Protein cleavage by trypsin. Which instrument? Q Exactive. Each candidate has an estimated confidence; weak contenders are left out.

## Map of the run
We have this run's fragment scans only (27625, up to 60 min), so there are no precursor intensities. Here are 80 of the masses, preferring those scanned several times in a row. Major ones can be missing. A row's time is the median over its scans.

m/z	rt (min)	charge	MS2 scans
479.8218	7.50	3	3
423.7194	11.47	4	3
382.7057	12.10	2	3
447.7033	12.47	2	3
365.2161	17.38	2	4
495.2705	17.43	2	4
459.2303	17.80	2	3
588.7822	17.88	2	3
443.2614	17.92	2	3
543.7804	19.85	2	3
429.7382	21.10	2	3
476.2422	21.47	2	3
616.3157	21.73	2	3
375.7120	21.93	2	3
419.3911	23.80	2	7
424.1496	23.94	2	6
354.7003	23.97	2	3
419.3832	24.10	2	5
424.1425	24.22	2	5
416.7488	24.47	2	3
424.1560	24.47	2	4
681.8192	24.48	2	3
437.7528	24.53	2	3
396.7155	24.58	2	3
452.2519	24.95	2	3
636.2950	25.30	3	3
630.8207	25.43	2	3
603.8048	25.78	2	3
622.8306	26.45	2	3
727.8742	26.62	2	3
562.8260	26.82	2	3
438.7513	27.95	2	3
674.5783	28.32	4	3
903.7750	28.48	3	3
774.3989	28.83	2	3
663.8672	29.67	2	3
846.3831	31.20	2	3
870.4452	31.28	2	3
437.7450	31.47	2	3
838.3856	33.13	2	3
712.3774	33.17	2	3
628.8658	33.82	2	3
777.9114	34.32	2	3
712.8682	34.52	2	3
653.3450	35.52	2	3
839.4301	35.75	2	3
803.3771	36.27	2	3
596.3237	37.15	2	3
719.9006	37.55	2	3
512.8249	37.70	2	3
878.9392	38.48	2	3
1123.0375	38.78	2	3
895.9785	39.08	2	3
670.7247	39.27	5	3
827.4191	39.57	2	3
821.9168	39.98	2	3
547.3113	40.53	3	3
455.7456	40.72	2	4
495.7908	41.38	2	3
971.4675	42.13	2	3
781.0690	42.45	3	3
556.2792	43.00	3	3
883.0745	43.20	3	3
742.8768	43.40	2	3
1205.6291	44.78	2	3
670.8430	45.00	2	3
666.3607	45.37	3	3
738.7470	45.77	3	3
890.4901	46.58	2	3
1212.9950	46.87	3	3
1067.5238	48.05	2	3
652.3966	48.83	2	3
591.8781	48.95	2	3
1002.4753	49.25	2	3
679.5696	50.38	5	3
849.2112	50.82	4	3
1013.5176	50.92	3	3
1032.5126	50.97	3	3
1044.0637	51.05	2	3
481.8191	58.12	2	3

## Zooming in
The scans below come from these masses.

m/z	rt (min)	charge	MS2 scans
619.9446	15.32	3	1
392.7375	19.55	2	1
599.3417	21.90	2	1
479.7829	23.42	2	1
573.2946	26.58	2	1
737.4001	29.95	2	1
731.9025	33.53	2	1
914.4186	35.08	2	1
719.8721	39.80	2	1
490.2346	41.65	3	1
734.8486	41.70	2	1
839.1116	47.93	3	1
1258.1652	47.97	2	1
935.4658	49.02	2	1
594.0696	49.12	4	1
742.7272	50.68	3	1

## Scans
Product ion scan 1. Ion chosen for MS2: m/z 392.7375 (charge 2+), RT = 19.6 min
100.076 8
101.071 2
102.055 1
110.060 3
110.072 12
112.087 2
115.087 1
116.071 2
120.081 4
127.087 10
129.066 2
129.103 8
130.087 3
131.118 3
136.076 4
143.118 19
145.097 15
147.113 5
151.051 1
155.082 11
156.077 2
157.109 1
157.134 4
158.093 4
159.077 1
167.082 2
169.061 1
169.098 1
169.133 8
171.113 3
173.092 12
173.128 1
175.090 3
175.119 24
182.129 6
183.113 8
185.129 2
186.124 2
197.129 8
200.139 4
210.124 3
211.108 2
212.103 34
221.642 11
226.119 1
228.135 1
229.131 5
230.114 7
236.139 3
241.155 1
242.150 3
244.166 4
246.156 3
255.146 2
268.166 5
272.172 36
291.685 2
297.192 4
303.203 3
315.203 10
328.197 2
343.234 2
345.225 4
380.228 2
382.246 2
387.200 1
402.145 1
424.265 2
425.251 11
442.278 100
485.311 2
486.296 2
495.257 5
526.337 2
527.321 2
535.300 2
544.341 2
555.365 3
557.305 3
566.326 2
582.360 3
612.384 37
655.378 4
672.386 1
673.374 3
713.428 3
Annotated peaks:
y1 +R: 175.119
y2 +A: 246.156
y3 +V: 345.225
y4 +P: 442.278
y4++: 221.642
y5 +I: 555.365
y6 +G: 612.384
y7 +T: 713.428
b2 +AT: 173.092
b3 +G: 230.114
y1-H2O: 157.109
y1-NH3: 158.093
y2-NH3: 229.131
y3-NH3: 328.197
y4-H2O: 424.265
y4-NH3: 425.251
b2-H2O: 155.082
b3-H2O: 212.103
a2: 145.097
GI-CO internal: 143.118
TG internal: 159.077
PV-CO internal: 169.133
GI internal: 171.113
PV internal: 197.129
GIP internal: 268.166
imm(R-NH3): 112.087
Suggested sequence: ATGIPVAR
Reliability: 0.99

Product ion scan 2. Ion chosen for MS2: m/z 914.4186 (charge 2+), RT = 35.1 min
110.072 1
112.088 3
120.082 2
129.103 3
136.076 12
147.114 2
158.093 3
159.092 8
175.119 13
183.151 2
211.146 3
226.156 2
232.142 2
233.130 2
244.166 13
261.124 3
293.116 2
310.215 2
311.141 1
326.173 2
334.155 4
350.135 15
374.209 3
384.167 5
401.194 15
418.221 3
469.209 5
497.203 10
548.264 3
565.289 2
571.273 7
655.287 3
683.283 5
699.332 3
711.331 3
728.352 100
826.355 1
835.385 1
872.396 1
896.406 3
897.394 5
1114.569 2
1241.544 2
Annotated peaks: none made
Suggested sequence: not identified

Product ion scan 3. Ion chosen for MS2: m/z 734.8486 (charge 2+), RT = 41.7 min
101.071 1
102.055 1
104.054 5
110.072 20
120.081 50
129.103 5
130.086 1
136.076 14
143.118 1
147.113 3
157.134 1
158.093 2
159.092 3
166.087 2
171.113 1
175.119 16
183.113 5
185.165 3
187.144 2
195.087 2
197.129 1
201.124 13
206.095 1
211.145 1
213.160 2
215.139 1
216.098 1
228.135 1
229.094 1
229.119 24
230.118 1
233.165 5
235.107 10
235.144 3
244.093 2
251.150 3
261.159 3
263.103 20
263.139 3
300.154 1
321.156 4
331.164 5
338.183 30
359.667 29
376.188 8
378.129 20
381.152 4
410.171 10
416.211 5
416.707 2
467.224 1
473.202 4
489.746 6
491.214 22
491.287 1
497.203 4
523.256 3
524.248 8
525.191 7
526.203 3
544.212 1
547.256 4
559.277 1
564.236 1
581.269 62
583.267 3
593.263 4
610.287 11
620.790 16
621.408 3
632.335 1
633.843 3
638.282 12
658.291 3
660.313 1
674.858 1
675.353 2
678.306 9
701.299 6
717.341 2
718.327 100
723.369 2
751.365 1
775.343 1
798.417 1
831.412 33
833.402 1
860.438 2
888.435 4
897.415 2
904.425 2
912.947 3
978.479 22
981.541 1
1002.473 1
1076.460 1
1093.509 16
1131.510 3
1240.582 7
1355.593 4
Annotated peaks:
y1 +R: 175.119
y2 +Y: 338.183
y3 +E: 467.224
y4 +G: 524.248
y5 +G: 581.269
y6 +H: 718.327
y6++: 359.667
y7 +I: 831.412
y7++: 416.211
y8 +F: 978.479
y8++: 489.746
y9 +D: 1093.509
y9++: 547.256
y10 +F: 1240.582
y10++: 620.790
y11 +D: 1355.593
y11++: 678.306
b2 +LD: 229.119
b3 +F: 376.188
b4 +D: 491.214
b5 +F: 638.282
b6 +I: 751.365
b7 +H: 888.435
b9 +GG: 1002.473
b10 +E: 1131.510
y1-NH3: 158.093
y2-NH3: 321.156
y5-NH3: 564.236
y6-NH3: 701.299
b4-H2O: 473.202
a2: 201.124
a5: 610.287
a6: 723.369
HG internal: 195.087
FI-CO internal: 233.165
DF-CO internal: 235.107
GGE internal: 244.093
IH internal: 251.150
FI internal: 261.159
DF internal: 263.103
DFD internal: 378.129
HGGE internal: 381.152
FDF internal: 410.171
FDFI internal: 523.256
imm(E): 102.055
imm(H): 110.072
imm(F): 120.081
imm(Y): 136.076
Suggested sequence: LDFDFIHGGEYR
Reliability: 0.99

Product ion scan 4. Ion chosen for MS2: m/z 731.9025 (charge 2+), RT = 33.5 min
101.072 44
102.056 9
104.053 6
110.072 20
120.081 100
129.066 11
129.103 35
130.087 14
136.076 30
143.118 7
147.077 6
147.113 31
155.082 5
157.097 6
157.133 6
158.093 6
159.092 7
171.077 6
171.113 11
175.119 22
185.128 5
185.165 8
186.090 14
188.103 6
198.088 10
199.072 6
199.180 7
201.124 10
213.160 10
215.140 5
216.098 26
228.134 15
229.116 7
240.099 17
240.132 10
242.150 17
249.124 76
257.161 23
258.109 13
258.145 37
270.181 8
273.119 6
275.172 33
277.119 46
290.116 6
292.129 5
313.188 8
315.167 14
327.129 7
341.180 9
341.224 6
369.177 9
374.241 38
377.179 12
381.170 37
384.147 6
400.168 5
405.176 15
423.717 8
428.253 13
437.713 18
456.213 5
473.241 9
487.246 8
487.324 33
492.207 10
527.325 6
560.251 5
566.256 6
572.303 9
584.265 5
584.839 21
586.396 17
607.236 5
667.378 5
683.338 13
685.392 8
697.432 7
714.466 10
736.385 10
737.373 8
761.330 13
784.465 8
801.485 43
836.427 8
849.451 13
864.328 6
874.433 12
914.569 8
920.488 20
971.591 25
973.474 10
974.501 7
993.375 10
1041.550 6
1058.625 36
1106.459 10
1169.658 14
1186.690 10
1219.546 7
Annotated peaks:
y1 +K: 147.113
y2 +Q: 275.172
y3 +V: 374.241
y4 +L: 487.324
y5 +V: 586.396
y7 +SQ: 801.485
y8 +L: 914.569
y9 +G: 971.591
y10 +S: 1058.625
y11 +Q: 1186.690
b2 +FE: 277.119
b3 +Q: 405.176
b4 +S: 492.207
y1-H2O: 129.103
y1-NH3: 130.087
y2-H2O: 257.161
y2-NH3: 258.145
y6-NH3: 697.432
y7-NH3: 784.465
y11-NH3: 1169.658
y11-H2O++: 584.839
a2: 249.124
a3: 377.179
GL-CO internal: 143.118
GL internal: 171.113
VL-CO internal: 185.165
QS-CO internal: 188.103
QS-H2O internal: 198.088
LS internal: 201.124
VL internal: 213.160
QS internal: 216.098
QV internal: 228.134
EQ-H2O internal: 240.099
EQ internal: 258.109
QSG internal: 273.119
SQV internal: 315.167
LSQV internal: 428.253
imm(Q): 101.072
imm(E): 102.056
imm(F): 120.081
Suggested sequence: FEQSGLSQVLVQK
Reliability: 0.99

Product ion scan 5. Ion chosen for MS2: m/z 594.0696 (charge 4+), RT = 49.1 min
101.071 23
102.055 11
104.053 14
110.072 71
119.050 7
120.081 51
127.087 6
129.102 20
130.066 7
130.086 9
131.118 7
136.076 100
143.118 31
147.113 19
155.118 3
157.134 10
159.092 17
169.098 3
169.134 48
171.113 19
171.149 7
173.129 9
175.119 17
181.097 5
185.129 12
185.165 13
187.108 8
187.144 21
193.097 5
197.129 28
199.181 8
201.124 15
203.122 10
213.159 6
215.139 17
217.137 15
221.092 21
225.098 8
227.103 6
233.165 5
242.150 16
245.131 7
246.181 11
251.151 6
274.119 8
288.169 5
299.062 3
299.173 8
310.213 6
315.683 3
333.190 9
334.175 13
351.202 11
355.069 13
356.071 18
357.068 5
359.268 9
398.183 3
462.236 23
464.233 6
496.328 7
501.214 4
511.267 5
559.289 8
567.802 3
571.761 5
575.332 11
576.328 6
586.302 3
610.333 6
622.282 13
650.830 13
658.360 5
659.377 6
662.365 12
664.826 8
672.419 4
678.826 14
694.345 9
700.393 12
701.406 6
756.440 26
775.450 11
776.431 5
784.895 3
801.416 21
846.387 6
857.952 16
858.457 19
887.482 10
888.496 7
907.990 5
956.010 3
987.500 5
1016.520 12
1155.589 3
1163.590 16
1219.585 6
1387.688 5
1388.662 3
Annotated peaks:
y1 +K: 147.113
y2 +V: 246.181
y3 +L: 359.268
y4 +H: 496.328
y5 +Y: 659.377
y6 +P: 756.440
y7 +M: 887.482
y8 +E: 1016.520
y9 +F: 1163.590
y10++ +H: 650.830
y11 +S: 1387.688
y11++: 694.345
y13++ +TL: 801.416
y14++ +I: 857.952
y16++ +PV: 956.010
b2 +YG: 221.092
b3 +I: 334.175
b4 +Q: 462.236
b5 +P: 559.289
b6 +V: 658.360
y1-H2O: 129.102
y1-NH3: 130.086
a2: 193.097
GI-CO internal: 143.118
PV-CO internal: 169.134
GI internal: 171.113
LS-CO internal: 173.129
VI-CO internal: 185.165
IT-CO internal: 187.144
PV internal: 197.129
LS internal: 201.124
VI internal: 213.159
IT internal: 215.139
SH internal: 225.098
IQ internal: 242.150
HL internal: 251.151
GIQ internal: 299.173
PVI internal: 310.213
PYH internal: 398.183
PYHL internal: 511.267
PYHLV internal: 610.333
imm(Q): 101.071
imm(E): 102.055
imm(M): 104.053
imm(H): 110.072
imm(F): 120.081
imm(Y): 136.076
y14++ 13C: 858.457
Suggested sequence: YGIQPVITLSHFEMPYHLVK picked at isotope +1
Reliability: 0.99

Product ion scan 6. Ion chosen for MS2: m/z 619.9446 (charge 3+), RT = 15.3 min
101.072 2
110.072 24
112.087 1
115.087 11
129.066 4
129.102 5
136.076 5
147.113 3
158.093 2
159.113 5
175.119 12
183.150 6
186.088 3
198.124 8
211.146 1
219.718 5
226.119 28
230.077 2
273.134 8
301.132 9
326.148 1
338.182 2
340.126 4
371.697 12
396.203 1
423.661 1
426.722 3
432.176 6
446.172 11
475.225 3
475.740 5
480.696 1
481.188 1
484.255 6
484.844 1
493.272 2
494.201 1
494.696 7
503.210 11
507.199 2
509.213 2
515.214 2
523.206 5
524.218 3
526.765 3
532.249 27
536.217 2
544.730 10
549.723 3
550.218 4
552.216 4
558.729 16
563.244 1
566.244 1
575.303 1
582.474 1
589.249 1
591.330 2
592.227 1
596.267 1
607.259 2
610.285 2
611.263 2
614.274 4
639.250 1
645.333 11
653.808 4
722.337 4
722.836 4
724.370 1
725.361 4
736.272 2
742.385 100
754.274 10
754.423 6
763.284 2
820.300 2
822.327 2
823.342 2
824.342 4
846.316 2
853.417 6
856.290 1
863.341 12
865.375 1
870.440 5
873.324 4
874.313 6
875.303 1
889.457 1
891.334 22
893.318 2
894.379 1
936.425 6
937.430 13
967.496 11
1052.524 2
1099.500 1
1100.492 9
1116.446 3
Annotated peaks:
y1 +R: 175.119
y5: 475.225
y6 +G: 532.249
y7 +L: 645.333
y8 +P: 742.385
y8++: 371.697
y9 +Q: 870.440
y10 +P: 967.496
y10++: 484.255
y12++ +DH: 610.285
y13++ +S: 653.808
y14++ +H: 722.337
y17++ +GDN: 865.375
y18+++ +G: 596.267
b2 +AG: 129.066
b3 +G: 186.088
b6 +DNH: 552.216
b7 +S: 639.250
b8 +D: 754.274
b9 +H: 891.334
b9++: 446.172
b10++ +P: 494.696
b11 +Q: 1116.446
b11++: 558.729
b12++ +P: 607.259
y6-NH3: 515.214
y8-H2O: 724.370
y8-NH3: 725.361
y9-NH3: 853.417
y9-H2O++: 426.722
y10-NH3++: 475.740
b8-H2O: 736.272
b9-H2O: 873.324
b9-NH3: 874.313
b11-H2O++: 549.723
b11-NH3++: 550.218
a2: 101.072
a3: 158.093
a6: 524.218
a9: 863.341
precursor-NH3+++: 614.274
PL-CO internal: 183.150
PQ-CO internal: 198.124
PL internal: 211.146
PQ internal: 226.119
DN internal: 230.077
HSD internal: 340.126
imm(H): 110.072
imm(R-NH3): 112.087
y14++ 13C: 722.836
Suggested sequence: AGGDNHSDHPQPLGGGGER
Reliability: 0.99

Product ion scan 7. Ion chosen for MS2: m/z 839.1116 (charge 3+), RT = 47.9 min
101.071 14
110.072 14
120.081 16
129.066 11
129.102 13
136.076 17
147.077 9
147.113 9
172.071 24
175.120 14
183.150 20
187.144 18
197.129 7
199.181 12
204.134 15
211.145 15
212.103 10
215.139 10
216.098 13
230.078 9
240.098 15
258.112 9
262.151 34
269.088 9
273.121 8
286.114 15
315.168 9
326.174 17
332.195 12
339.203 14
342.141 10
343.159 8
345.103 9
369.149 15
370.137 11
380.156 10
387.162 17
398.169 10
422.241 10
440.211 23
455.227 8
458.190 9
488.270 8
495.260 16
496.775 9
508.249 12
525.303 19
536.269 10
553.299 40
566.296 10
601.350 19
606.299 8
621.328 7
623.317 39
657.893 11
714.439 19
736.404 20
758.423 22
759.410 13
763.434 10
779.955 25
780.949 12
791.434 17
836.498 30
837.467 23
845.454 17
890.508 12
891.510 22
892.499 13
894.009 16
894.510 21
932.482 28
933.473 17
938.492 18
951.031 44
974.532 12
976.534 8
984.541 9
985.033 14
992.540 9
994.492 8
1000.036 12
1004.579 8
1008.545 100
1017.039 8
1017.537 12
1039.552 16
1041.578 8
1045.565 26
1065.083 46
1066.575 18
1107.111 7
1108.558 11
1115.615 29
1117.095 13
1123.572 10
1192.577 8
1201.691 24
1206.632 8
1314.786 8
Annotated peaks:
y1 +K: 147.113
y2 +G: 204.134
y3 +Q: 332.195
y4 +Y: 495.260
y5 +A: 566.296
y6 +G: 623.317
y7 +L: 736.404
y9 +TT: 938.492
y10 +T: 1039.552
y17++: 933.473
b2 +PI: 211.145
b3 +D: 326.174
b4 +N: 440.211
b5 +L: 553.299
b7 +PL: 763.434
b8 +Q: 891.510
b9 +T: 992.540
y1-H2O: 129.102
y3-NH3: 315.168
y6-NH3: 606.299
b5-NH3: 536.269
b9-H2O: 974.532
a2: 183.150
a5: 525.303
PLQ internal: 339.203
imm(Q): 101.071
imm(Y): 136.076
Suggested sequence: PIDNLPLQTIENQTTTLGAYQGK
Reliability: 0.99

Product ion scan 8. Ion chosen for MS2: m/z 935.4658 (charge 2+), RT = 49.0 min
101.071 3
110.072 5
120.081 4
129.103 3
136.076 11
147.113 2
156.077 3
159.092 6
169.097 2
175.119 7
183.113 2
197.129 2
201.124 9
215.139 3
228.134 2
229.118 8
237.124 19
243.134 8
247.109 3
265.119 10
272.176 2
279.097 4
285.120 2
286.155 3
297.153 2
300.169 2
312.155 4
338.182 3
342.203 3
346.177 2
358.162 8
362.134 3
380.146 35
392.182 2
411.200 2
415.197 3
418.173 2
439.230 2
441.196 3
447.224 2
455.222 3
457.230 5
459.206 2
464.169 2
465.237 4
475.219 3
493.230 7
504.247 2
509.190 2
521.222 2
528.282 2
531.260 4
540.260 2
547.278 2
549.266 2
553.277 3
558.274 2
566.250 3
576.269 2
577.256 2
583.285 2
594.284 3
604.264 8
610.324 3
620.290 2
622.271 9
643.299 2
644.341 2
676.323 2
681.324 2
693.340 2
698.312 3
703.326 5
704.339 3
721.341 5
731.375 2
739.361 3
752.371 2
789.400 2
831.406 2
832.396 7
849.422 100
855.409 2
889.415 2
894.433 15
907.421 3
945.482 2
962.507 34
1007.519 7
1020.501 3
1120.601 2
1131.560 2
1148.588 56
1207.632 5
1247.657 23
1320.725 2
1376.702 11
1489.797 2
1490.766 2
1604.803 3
Annotated peaks:
y1 +R: 175.119
y2 +Y: 338.182
y3 +T: 439.230
y4 +N: 553.277
y6 +AQ: 752.371
y7 +P: 849.422
y8 +L: 962.507
y9 +W: 1148.588
y10 +V: 1247.657
y11 +E: 1376.702
y13 +DL: 1604.803
b2 +TY: 265.119
b3 +D: 380.146
b4 +L: 493.230
b5 +E: 622.271
b6 +V: 721.341
b7 +W: 907.421
b8 +L: 1020.501
y7-H2O: 831.406
y7-NH3: 832.396
y8-NH3: 945.482
y9-NH3: 1131.560
b2-H2O: 247.109
b3-H2O: 362.134
b4-H2O: 475.219
b5-H2O: 604.264
b6-H2O: 703.326
b7-H2O: 889.415
a2: 237.124
a4: 465.237
PA internal: 169.097
DL-CO internal: 201.124
LE-CO internal: 215.139
DL internal: 229.118
LE internal: 243.134
WL-CO internal: 272.176
YD internal: 279.097
VW internal: 286.155
WL internal: 300.169
LEV internal: 342.203
DLE internal: 358.162
YDL internal: 392.182
PAQN internal: 411.200
EVW internal: 415.197
DLEV internal: 457.230
YDLE internal: 521.222
LEVW internal: 528.282
imm(Q): 101.071
imm(Y): 136.076
imm(W): 159.092
Suggested sequence: TYDLEVWLPAQNTYR picked at isotope +1
Reliability: 0.90

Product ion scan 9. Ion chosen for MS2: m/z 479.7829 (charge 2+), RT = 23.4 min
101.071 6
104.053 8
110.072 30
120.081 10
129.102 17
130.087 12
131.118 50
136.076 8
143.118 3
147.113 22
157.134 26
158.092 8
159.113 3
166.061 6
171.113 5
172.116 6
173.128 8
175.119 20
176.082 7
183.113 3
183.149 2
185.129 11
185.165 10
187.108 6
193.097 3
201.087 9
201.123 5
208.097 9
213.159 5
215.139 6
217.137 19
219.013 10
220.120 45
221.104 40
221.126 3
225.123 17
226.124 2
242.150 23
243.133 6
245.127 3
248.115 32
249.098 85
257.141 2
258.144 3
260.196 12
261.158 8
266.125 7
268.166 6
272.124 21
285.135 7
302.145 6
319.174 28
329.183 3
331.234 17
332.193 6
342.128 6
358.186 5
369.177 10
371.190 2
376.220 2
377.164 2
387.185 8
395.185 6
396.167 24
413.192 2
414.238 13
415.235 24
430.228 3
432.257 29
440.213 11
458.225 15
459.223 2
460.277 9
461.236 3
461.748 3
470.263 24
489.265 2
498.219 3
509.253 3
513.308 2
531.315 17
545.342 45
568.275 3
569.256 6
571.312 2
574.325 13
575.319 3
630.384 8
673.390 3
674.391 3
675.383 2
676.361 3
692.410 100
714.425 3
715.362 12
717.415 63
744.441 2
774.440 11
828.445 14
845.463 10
Annotated peaks:
y1 +K: 147.113
y2 +I: 260.196
y3 +A: 331.234
y4 +E: 460.277
y5 +A: 531.315
y6 +V: 630.384
y7 +S: 717.415
b2 +LQ: 242.150
b3 +S: 329.183
y1-H2O: 129.102
y1-NH3: 130.087
y5-H2O: 513.308
y8-NH3: 828.445
y8-H2O++: 414.238
b2-NH3: 225.123
imm(Q): 101.071
Suggested sequence: LQSVAEAIK
Reliability: 0.99
Likely co-fragmented peptide: QHFLLGSR/2 at m/z 479.27, with y1 175.119, b2 266.125, y3 319.174, b3 413.192, y4 432.257, y5 545.342, y6 692.410

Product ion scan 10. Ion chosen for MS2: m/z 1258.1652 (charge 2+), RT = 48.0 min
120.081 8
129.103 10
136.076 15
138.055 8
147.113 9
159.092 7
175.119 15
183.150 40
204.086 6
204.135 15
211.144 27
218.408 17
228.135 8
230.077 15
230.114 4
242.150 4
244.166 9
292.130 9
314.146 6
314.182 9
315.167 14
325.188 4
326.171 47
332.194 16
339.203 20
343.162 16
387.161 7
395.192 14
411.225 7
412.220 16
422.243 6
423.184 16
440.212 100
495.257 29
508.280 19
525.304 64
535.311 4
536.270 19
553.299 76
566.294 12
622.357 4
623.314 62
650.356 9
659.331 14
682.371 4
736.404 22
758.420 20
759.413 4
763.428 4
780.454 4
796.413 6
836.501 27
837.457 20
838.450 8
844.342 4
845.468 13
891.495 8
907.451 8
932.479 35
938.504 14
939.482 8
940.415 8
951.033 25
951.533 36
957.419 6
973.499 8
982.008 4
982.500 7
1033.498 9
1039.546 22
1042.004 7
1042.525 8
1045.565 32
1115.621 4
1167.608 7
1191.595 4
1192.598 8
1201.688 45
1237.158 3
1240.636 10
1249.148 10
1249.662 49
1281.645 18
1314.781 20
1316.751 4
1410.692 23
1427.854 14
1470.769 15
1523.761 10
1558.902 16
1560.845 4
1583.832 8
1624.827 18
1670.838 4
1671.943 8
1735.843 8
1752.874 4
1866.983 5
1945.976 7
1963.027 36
The same neutral mass as scan 7, at another charge and at about the same time. Shared peaks include that scan's y2, y3, y4, y5, y6, y7, y9 and y10.
Annotated peaks:
y1 +K: 147.113
y2 +G: 204.135
y3 +Q: 332.194
y4 +Y: 495.257
y5 +A: 566.294
y6 +G: 623.314
y7 +L: 736.404
y8 +T: 837.457
y9 +T: 938.504
y10 +T: 1039.546
y11 +Q: 1167.608
y12 +N: 1281.645
y13 +E: 1410.692
y14 +I: 1523.761
y15 +T: 1624.827
y16 +Q: 1752.874
y18 +PL: 1963.027
y18++: 982.008
b2 +PI: 211.144
b3 +D: 326.171
b4 +N: 440.212
b5 +L: 553.299
b6 +P: 650.356
b7 +L: 763.428
b8 +Q: 891.495
y1-H2O: 129.103
y3-H2O: 314.182
y3-NH3: 315.167
y16-NH3: 1735.843
y18-NH3: 1945.976
y18-NH3++: 973.499
b4-NH3: 423.184
b5-NH3: 536.270
a2: 183.150
a4: 412.220
a5: 525.304
a6: 622.357
precursor-H2O++: 1249.148
precursor-NH3++: 1249.662
NL internal: 228.135
DN internal: 230.077
QT internal: 230.114
LQ internal: 242.150
YQ internal: 292.130
NLP internal: 325.188
PLQ internal: 339.203
IDN internal: 343.162
imm(Y): 136.076
Suggested sequence: PIDNLPLQTIENQTTTLGAYQGK
Reliability: 0.98

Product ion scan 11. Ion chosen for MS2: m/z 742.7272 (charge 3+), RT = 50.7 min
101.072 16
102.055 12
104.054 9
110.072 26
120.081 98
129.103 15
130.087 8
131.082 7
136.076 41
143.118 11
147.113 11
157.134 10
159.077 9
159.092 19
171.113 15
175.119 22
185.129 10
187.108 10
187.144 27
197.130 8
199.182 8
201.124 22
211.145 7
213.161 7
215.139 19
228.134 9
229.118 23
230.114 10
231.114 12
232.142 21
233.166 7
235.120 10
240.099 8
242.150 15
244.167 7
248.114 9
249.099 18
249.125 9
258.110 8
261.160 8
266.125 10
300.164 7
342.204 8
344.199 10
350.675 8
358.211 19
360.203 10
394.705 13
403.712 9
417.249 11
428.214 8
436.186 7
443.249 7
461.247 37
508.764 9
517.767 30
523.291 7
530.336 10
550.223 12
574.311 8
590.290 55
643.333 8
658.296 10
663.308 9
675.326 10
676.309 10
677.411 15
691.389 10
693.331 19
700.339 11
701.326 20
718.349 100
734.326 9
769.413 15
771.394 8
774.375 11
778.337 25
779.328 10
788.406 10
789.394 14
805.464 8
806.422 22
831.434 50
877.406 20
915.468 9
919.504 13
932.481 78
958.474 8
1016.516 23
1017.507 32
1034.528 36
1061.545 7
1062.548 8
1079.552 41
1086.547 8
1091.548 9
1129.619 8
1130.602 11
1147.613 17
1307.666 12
Annotated peaks:
y1 +R: 175.119
y2 +G: 232.142
y3 +Q: 360.203
y4 +T: 461.247
y5 +E: 590.290
y6 +Q: 718.349
y7 +I: 831.434
y8 +T: 932.481
y9 +F: 1079.552
y11 +DL: 1307.666
b2 +QH: 266.125
b6: 693.331
b7 +L: 806.422
b7++: 403.712
b8 +L: 919.504
b9 +D: 1034.528
b9++: 517.767
b10 +L: 1147.613
b10++: 574.311
y6-H2O: 700.339
y6-NH3: 701.326
y6-H2O++: 350.675
y9-H2O: 1061.545
b2-H2O: 248.114
b2-NH3: 249.099
b6-H2O: 675.326
b6-NH3: 676.309
b7-H2O: 788.406
b7-NH3: 789.394
b7-H2O++: 394.705
b9-H2O: 1016.516
b9-NH3: 1017.507
b9-H2O++: 508.764
a1: 101.072
TL-CO internal: 187.144
TL-H2O internal: 197.130
LD-CO internal: 201.124
TL internal: 215.139
LD internal: 229.118
TQ internal: 230.114
FT-H2O internal: 231.114
LF-CO internal: 233.166
HP internal: 235.120
QE-H2O internal: 240.099
IQ internal: 242.150
FT internal: 249.125
QE internal: 258.110
LF internal: 261.160
LLD internal: 342.204
PTQT internal: 428.214
TLLD internal: 443.249
imm(E): 102.055
imm(H): 110.072
imm(F): 120.081
y9-H2O 13C: 1062.548
Suggested sequence: QHPTQTLLDLFTIQETQGR
Reliability: 0.99

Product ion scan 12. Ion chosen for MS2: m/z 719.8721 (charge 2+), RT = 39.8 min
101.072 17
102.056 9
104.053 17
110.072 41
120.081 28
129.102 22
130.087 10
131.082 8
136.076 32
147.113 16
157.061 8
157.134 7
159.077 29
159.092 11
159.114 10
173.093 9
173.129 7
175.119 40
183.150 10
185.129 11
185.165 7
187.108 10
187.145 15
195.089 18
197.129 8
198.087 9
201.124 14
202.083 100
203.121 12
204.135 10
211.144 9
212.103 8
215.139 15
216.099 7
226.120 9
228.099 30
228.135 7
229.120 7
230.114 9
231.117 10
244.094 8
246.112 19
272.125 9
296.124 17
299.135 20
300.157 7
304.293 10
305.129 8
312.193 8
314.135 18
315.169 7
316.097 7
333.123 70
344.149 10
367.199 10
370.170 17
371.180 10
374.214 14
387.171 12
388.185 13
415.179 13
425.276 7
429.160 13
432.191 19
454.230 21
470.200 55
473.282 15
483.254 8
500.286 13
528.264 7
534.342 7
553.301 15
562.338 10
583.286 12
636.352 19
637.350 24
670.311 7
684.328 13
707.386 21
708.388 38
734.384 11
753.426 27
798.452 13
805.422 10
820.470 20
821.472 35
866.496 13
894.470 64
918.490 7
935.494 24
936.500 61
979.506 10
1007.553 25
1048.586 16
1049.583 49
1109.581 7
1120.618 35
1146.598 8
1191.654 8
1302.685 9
Annotated peaks:
y5: 470.200
y6 +I: 583.286
y7 +T: 684.328
y9 +PI: 894.470
y10 +L: 1007.553
b2 +SN: 202.083
b3 +M: 333.123
b4 +V: 432.191
b3-NH3: 316.097
b11-NH3: 1146.598
a3: 305.129
GDA internal: 244.094
PIT internal: 312.193
LPIT internal: 425.276
PITIH internal: 562.338
imm(M): 104.053
imm(H): 110.072
Suggested sequence: SNMVLPITIHGDAA
Reliability: 0.99

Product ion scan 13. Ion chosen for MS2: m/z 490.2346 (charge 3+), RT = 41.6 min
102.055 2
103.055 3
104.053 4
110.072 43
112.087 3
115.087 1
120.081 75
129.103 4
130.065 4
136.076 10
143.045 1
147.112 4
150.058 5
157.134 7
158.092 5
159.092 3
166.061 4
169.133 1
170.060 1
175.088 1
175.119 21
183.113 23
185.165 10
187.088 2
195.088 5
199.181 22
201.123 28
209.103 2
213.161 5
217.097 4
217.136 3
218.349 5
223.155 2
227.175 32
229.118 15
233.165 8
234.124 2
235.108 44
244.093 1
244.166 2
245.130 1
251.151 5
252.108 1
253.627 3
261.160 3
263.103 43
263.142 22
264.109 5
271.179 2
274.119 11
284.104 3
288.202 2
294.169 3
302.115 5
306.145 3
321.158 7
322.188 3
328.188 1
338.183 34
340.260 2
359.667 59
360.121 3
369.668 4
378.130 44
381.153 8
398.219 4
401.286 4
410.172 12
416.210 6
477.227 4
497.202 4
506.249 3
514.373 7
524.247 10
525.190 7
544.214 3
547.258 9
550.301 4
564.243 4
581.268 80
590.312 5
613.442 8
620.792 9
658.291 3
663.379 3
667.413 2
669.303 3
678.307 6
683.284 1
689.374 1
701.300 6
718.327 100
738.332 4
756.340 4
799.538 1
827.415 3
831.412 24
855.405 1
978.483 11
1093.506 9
Same neutral mass as scan 3, at another charge and at about the same time. Shared peaks include scan 3's y6++, y7, y7++, y8, y9, y9++, y10++ and y11++.
Annotated peaks:
y1 +R: 175.119
y2 +Y: 338.183
y4 +GE: 524.247
y5 +G: 581.268
y6 +H: 718.327
y6++: 359.667
y7 +I: 831.412
y7++: 416.210
y8 +F: 978.483
y9 +D: 1093.506
y9++: 547.258
y10++ +F: 620.792
y11++ +D: 678.307
b2 +LD: 229.118
y1-NH3: 158.092
y2-NH3: 321.158
y5-NH3: 564.243
y6-NH3: 701.300
y11-H2O++: 669.303
a2: 201.123
HG internal: 195.088
IH-CO internal: 223.155
FI-CO internal: 233.165
DF-CO internal: 235.108
GGE internal: 244.093
IH internal: 251.151
HGG internal: 252.108
FI internal: 261.160
DF internal: 263.103
DFD internal: 378.130
HGGE internal: 381.153
FIH internal: 398.219
FDF internal: 410.172
imm(E): 102.055
imm(H): 110.072
imm(R-NH3): 112.087
imm(F): 120.081
imm(Y): 136.076
Suggested sequence: LDFDFIHGGEYR
Reliability: 0.99

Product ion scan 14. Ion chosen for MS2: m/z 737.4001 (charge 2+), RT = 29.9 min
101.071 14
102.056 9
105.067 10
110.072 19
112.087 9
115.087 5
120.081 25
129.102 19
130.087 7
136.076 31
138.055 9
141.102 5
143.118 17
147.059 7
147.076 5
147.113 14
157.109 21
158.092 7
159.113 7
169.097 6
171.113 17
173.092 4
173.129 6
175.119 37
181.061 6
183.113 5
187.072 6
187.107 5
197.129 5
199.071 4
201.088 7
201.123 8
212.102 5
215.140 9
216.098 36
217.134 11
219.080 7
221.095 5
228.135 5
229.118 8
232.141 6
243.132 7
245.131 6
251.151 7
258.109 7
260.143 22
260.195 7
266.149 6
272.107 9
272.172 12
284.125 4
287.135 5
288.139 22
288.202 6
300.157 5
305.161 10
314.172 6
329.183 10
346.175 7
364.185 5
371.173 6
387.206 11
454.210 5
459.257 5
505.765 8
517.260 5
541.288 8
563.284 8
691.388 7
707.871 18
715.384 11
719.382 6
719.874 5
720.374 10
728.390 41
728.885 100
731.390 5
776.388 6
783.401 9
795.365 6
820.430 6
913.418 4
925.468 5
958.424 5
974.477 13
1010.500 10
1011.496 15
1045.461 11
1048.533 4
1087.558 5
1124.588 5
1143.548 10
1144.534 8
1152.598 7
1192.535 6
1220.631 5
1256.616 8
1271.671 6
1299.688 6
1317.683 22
Annotated peaks:
y1 +R: 175.119
y6: 691.388
y7 +E: 820.430
y9 +VE: 1048.533
y11 +AT: 1220.631
y12 +P: 1317.683
b7: 783.401
b9++ +IN: 505.765
b10++ +A: 541.288
b11 +A: 1152.598
b12 +F: 1299.688
y1-H2O: 157.109
y1-NH3: 158.092
y2-NH3: 305.161
a12: 1271.671
precursor-H2O++: 728.390
precursor-NH3++: 728.885
imm(E): 102.056
imm(R-NH3): 112.087
imm(F): 120.081
Suggested sequence: RPATVEEINAAFR
Reliability: 0.90

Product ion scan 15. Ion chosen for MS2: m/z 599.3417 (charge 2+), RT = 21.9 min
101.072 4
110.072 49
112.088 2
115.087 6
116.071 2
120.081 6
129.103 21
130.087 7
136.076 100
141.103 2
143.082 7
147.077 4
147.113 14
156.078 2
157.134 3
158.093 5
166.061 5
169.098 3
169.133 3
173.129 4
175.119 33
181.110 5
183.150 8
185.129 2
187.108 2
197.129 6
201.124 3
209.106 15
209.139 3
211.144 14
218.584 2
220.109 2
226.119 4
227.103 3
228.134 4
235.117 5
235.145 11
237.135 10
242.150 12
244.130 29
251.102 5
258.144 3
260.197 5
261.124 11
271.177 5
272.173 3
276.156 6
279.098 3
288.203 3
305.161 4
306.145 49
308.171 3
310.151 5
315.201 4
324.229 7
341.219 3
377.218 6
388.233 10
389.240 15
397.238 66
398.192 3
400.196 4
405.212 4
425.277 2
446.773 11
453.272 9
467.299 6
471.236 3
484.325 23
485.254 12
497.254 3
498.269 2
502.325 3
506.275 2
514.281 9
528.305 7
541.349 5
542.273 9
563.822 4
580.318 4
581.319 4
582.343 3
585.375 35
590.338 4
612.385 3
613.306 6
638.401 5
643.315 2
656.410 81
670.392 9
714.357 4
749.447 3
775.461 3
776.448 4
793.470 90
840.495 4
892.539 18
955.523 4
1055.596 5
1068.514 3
Annotated peaks:
y1 +R: 175.119
y2 +I: 288.203
y4 +PV: 484.325
y5 +T: 585.375
y6 +A: 656.410
y7 +H: 793.470
y7++: 397.238
y8 +V: 892.539
y8++: 446.773
y9 +Y: 1055.596
y9++: 528.305
y10++ +A: 563.822
b2 +AA: 143.082
b3 +Y: 306.145
b4 +V: 405.212
b5 +H: 542.273
b6 +A: 613.306
b7 +T: 714.357
y1-NH3: 158.093
y2-NH3: 271.177
y4-NH3: 467.299
y6-H2O: 638.401
y7-H2O: 775.461
y7-NH3: 776.448
y7-H2O++: 388.233
a2: 115.087
a4: 377.218
a5: 514.281
precursor-H2O++: 590.338
PV-CO internal: 169.133
HA-CO internal: 181.110
PV internal: 197.129
HA internal: 209.106
VH-CO internal: 209.139
VH internal: 237.135
VHA internal: 308.171
HAT internal: 310.151
YVH internal: 400.196
AYVH internal: 471.236
imm(H): 110.072
imm(R-NH3): 112.088
imm(Y): 136.076
Suggested sequence: AAYVHATPVIR
Reliability: 0.99

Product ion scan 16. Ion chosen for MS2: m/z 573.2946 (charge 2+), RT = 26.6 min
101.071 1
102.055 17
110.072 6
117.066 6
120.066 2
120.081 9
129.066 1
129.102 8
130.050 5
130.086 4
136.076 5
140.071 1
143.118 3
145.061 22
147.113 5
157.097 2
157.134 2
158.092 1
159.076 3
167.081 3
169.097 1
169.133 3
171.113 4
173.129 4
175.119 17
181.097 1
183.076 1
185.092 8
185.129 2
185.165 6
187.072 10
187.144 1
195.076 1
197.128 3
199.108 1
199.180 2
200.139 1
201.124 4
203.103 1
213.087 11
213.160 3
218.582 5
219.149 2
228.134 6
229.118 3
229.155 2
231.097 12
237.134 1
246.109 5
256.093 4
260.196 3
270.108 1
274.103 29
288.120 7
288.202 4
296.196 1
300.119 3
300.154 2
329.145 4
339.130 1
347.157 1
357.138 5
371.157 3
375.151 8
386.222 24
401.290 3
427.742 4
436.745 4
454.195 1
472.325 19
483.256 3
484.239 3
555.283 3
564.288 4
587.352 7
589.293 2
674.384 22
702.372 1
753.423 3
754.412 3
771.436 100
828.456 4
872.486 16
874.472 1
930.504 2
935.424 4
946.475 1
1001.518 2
Annotated peaks:
y1 +R: 175.119
y2 +L: 288.202
y3 +L: 401.290
y4 +A: 472.325
y5 +D: 587.352
y6 +S: 674.384
y7 +P: 771.436
y7++: 386.222
y8 +T: 872.486
y8++: 436.745
y9 +E: 1001.518
b2 +SG: 145.061
b3 +E: 274.103
b4 +T: 375.151
y1-NH3: 158.092
y7-H2O: 753.423
y7-NH3: 754.412
y8-H2O++: 427.742
b3-H2O: 256.093
b4-H2O: 357.138
b5-H2O: 454.195
a2: 117.066
a3: 246.109
a4: 347.157
precursor-H2O++: 564.288
PS-CO internal: 157.097
AL-CO internal: 157.134
GE-CO internal: 159.076
PS-H2O internal: 167.081
TP-CO internal: 171.113
TP-H2O internal: 181.097
PS internal: 185.092
AL internal: 185.129
GE internal: 187.072
TP internal: 199.108
ET-CO internal: 203.103
ET-H2O internal: 213.087
ET internal: 231.097
GET-H2O internal: 270.108
GET internal: 288.120
PSD internal: 300.119
DAL internal: 300.154
PSDA internal: 371.157
PSDAL internal: 484.239
imm(E): 102.055
Suggested sequence: SGETPSDALLR
Reliability: 0.99

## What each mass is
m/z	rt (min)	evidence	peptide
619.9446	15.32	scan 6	AGGDNHSDHPQPLGGGGER
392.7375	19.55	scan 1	ATGIPVAR
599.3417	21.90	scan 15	AAYVHATPVIR
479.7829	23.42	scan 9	LQSVAEAIK
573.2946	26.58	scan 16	SGETPSDALLR
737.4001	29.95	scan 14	RPATVEEINAAFR
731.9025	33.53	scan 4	FEQSGLSQVLVQK
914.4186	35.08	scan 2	unlabelled
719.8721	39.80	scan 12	SNMVLPITIHGDAA
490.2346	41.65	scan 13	LDFDFIHGGEYR
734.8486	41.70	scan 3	LDFDFIHGGEYR
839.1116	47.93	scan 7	PIDNLPLQTIENQTTTLGAYQGK
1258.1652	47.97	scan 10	PIDNLPLQTIENQTTTLGAYQGK
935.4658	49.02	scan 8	TYDLEVWLPAQNTYR picked at isotope +1
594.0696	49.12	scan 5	YGIQPVITLSHFEMPYHLVK picked at isotope +1
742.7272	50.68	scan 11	QHPTQTLLDLFTIQETQGR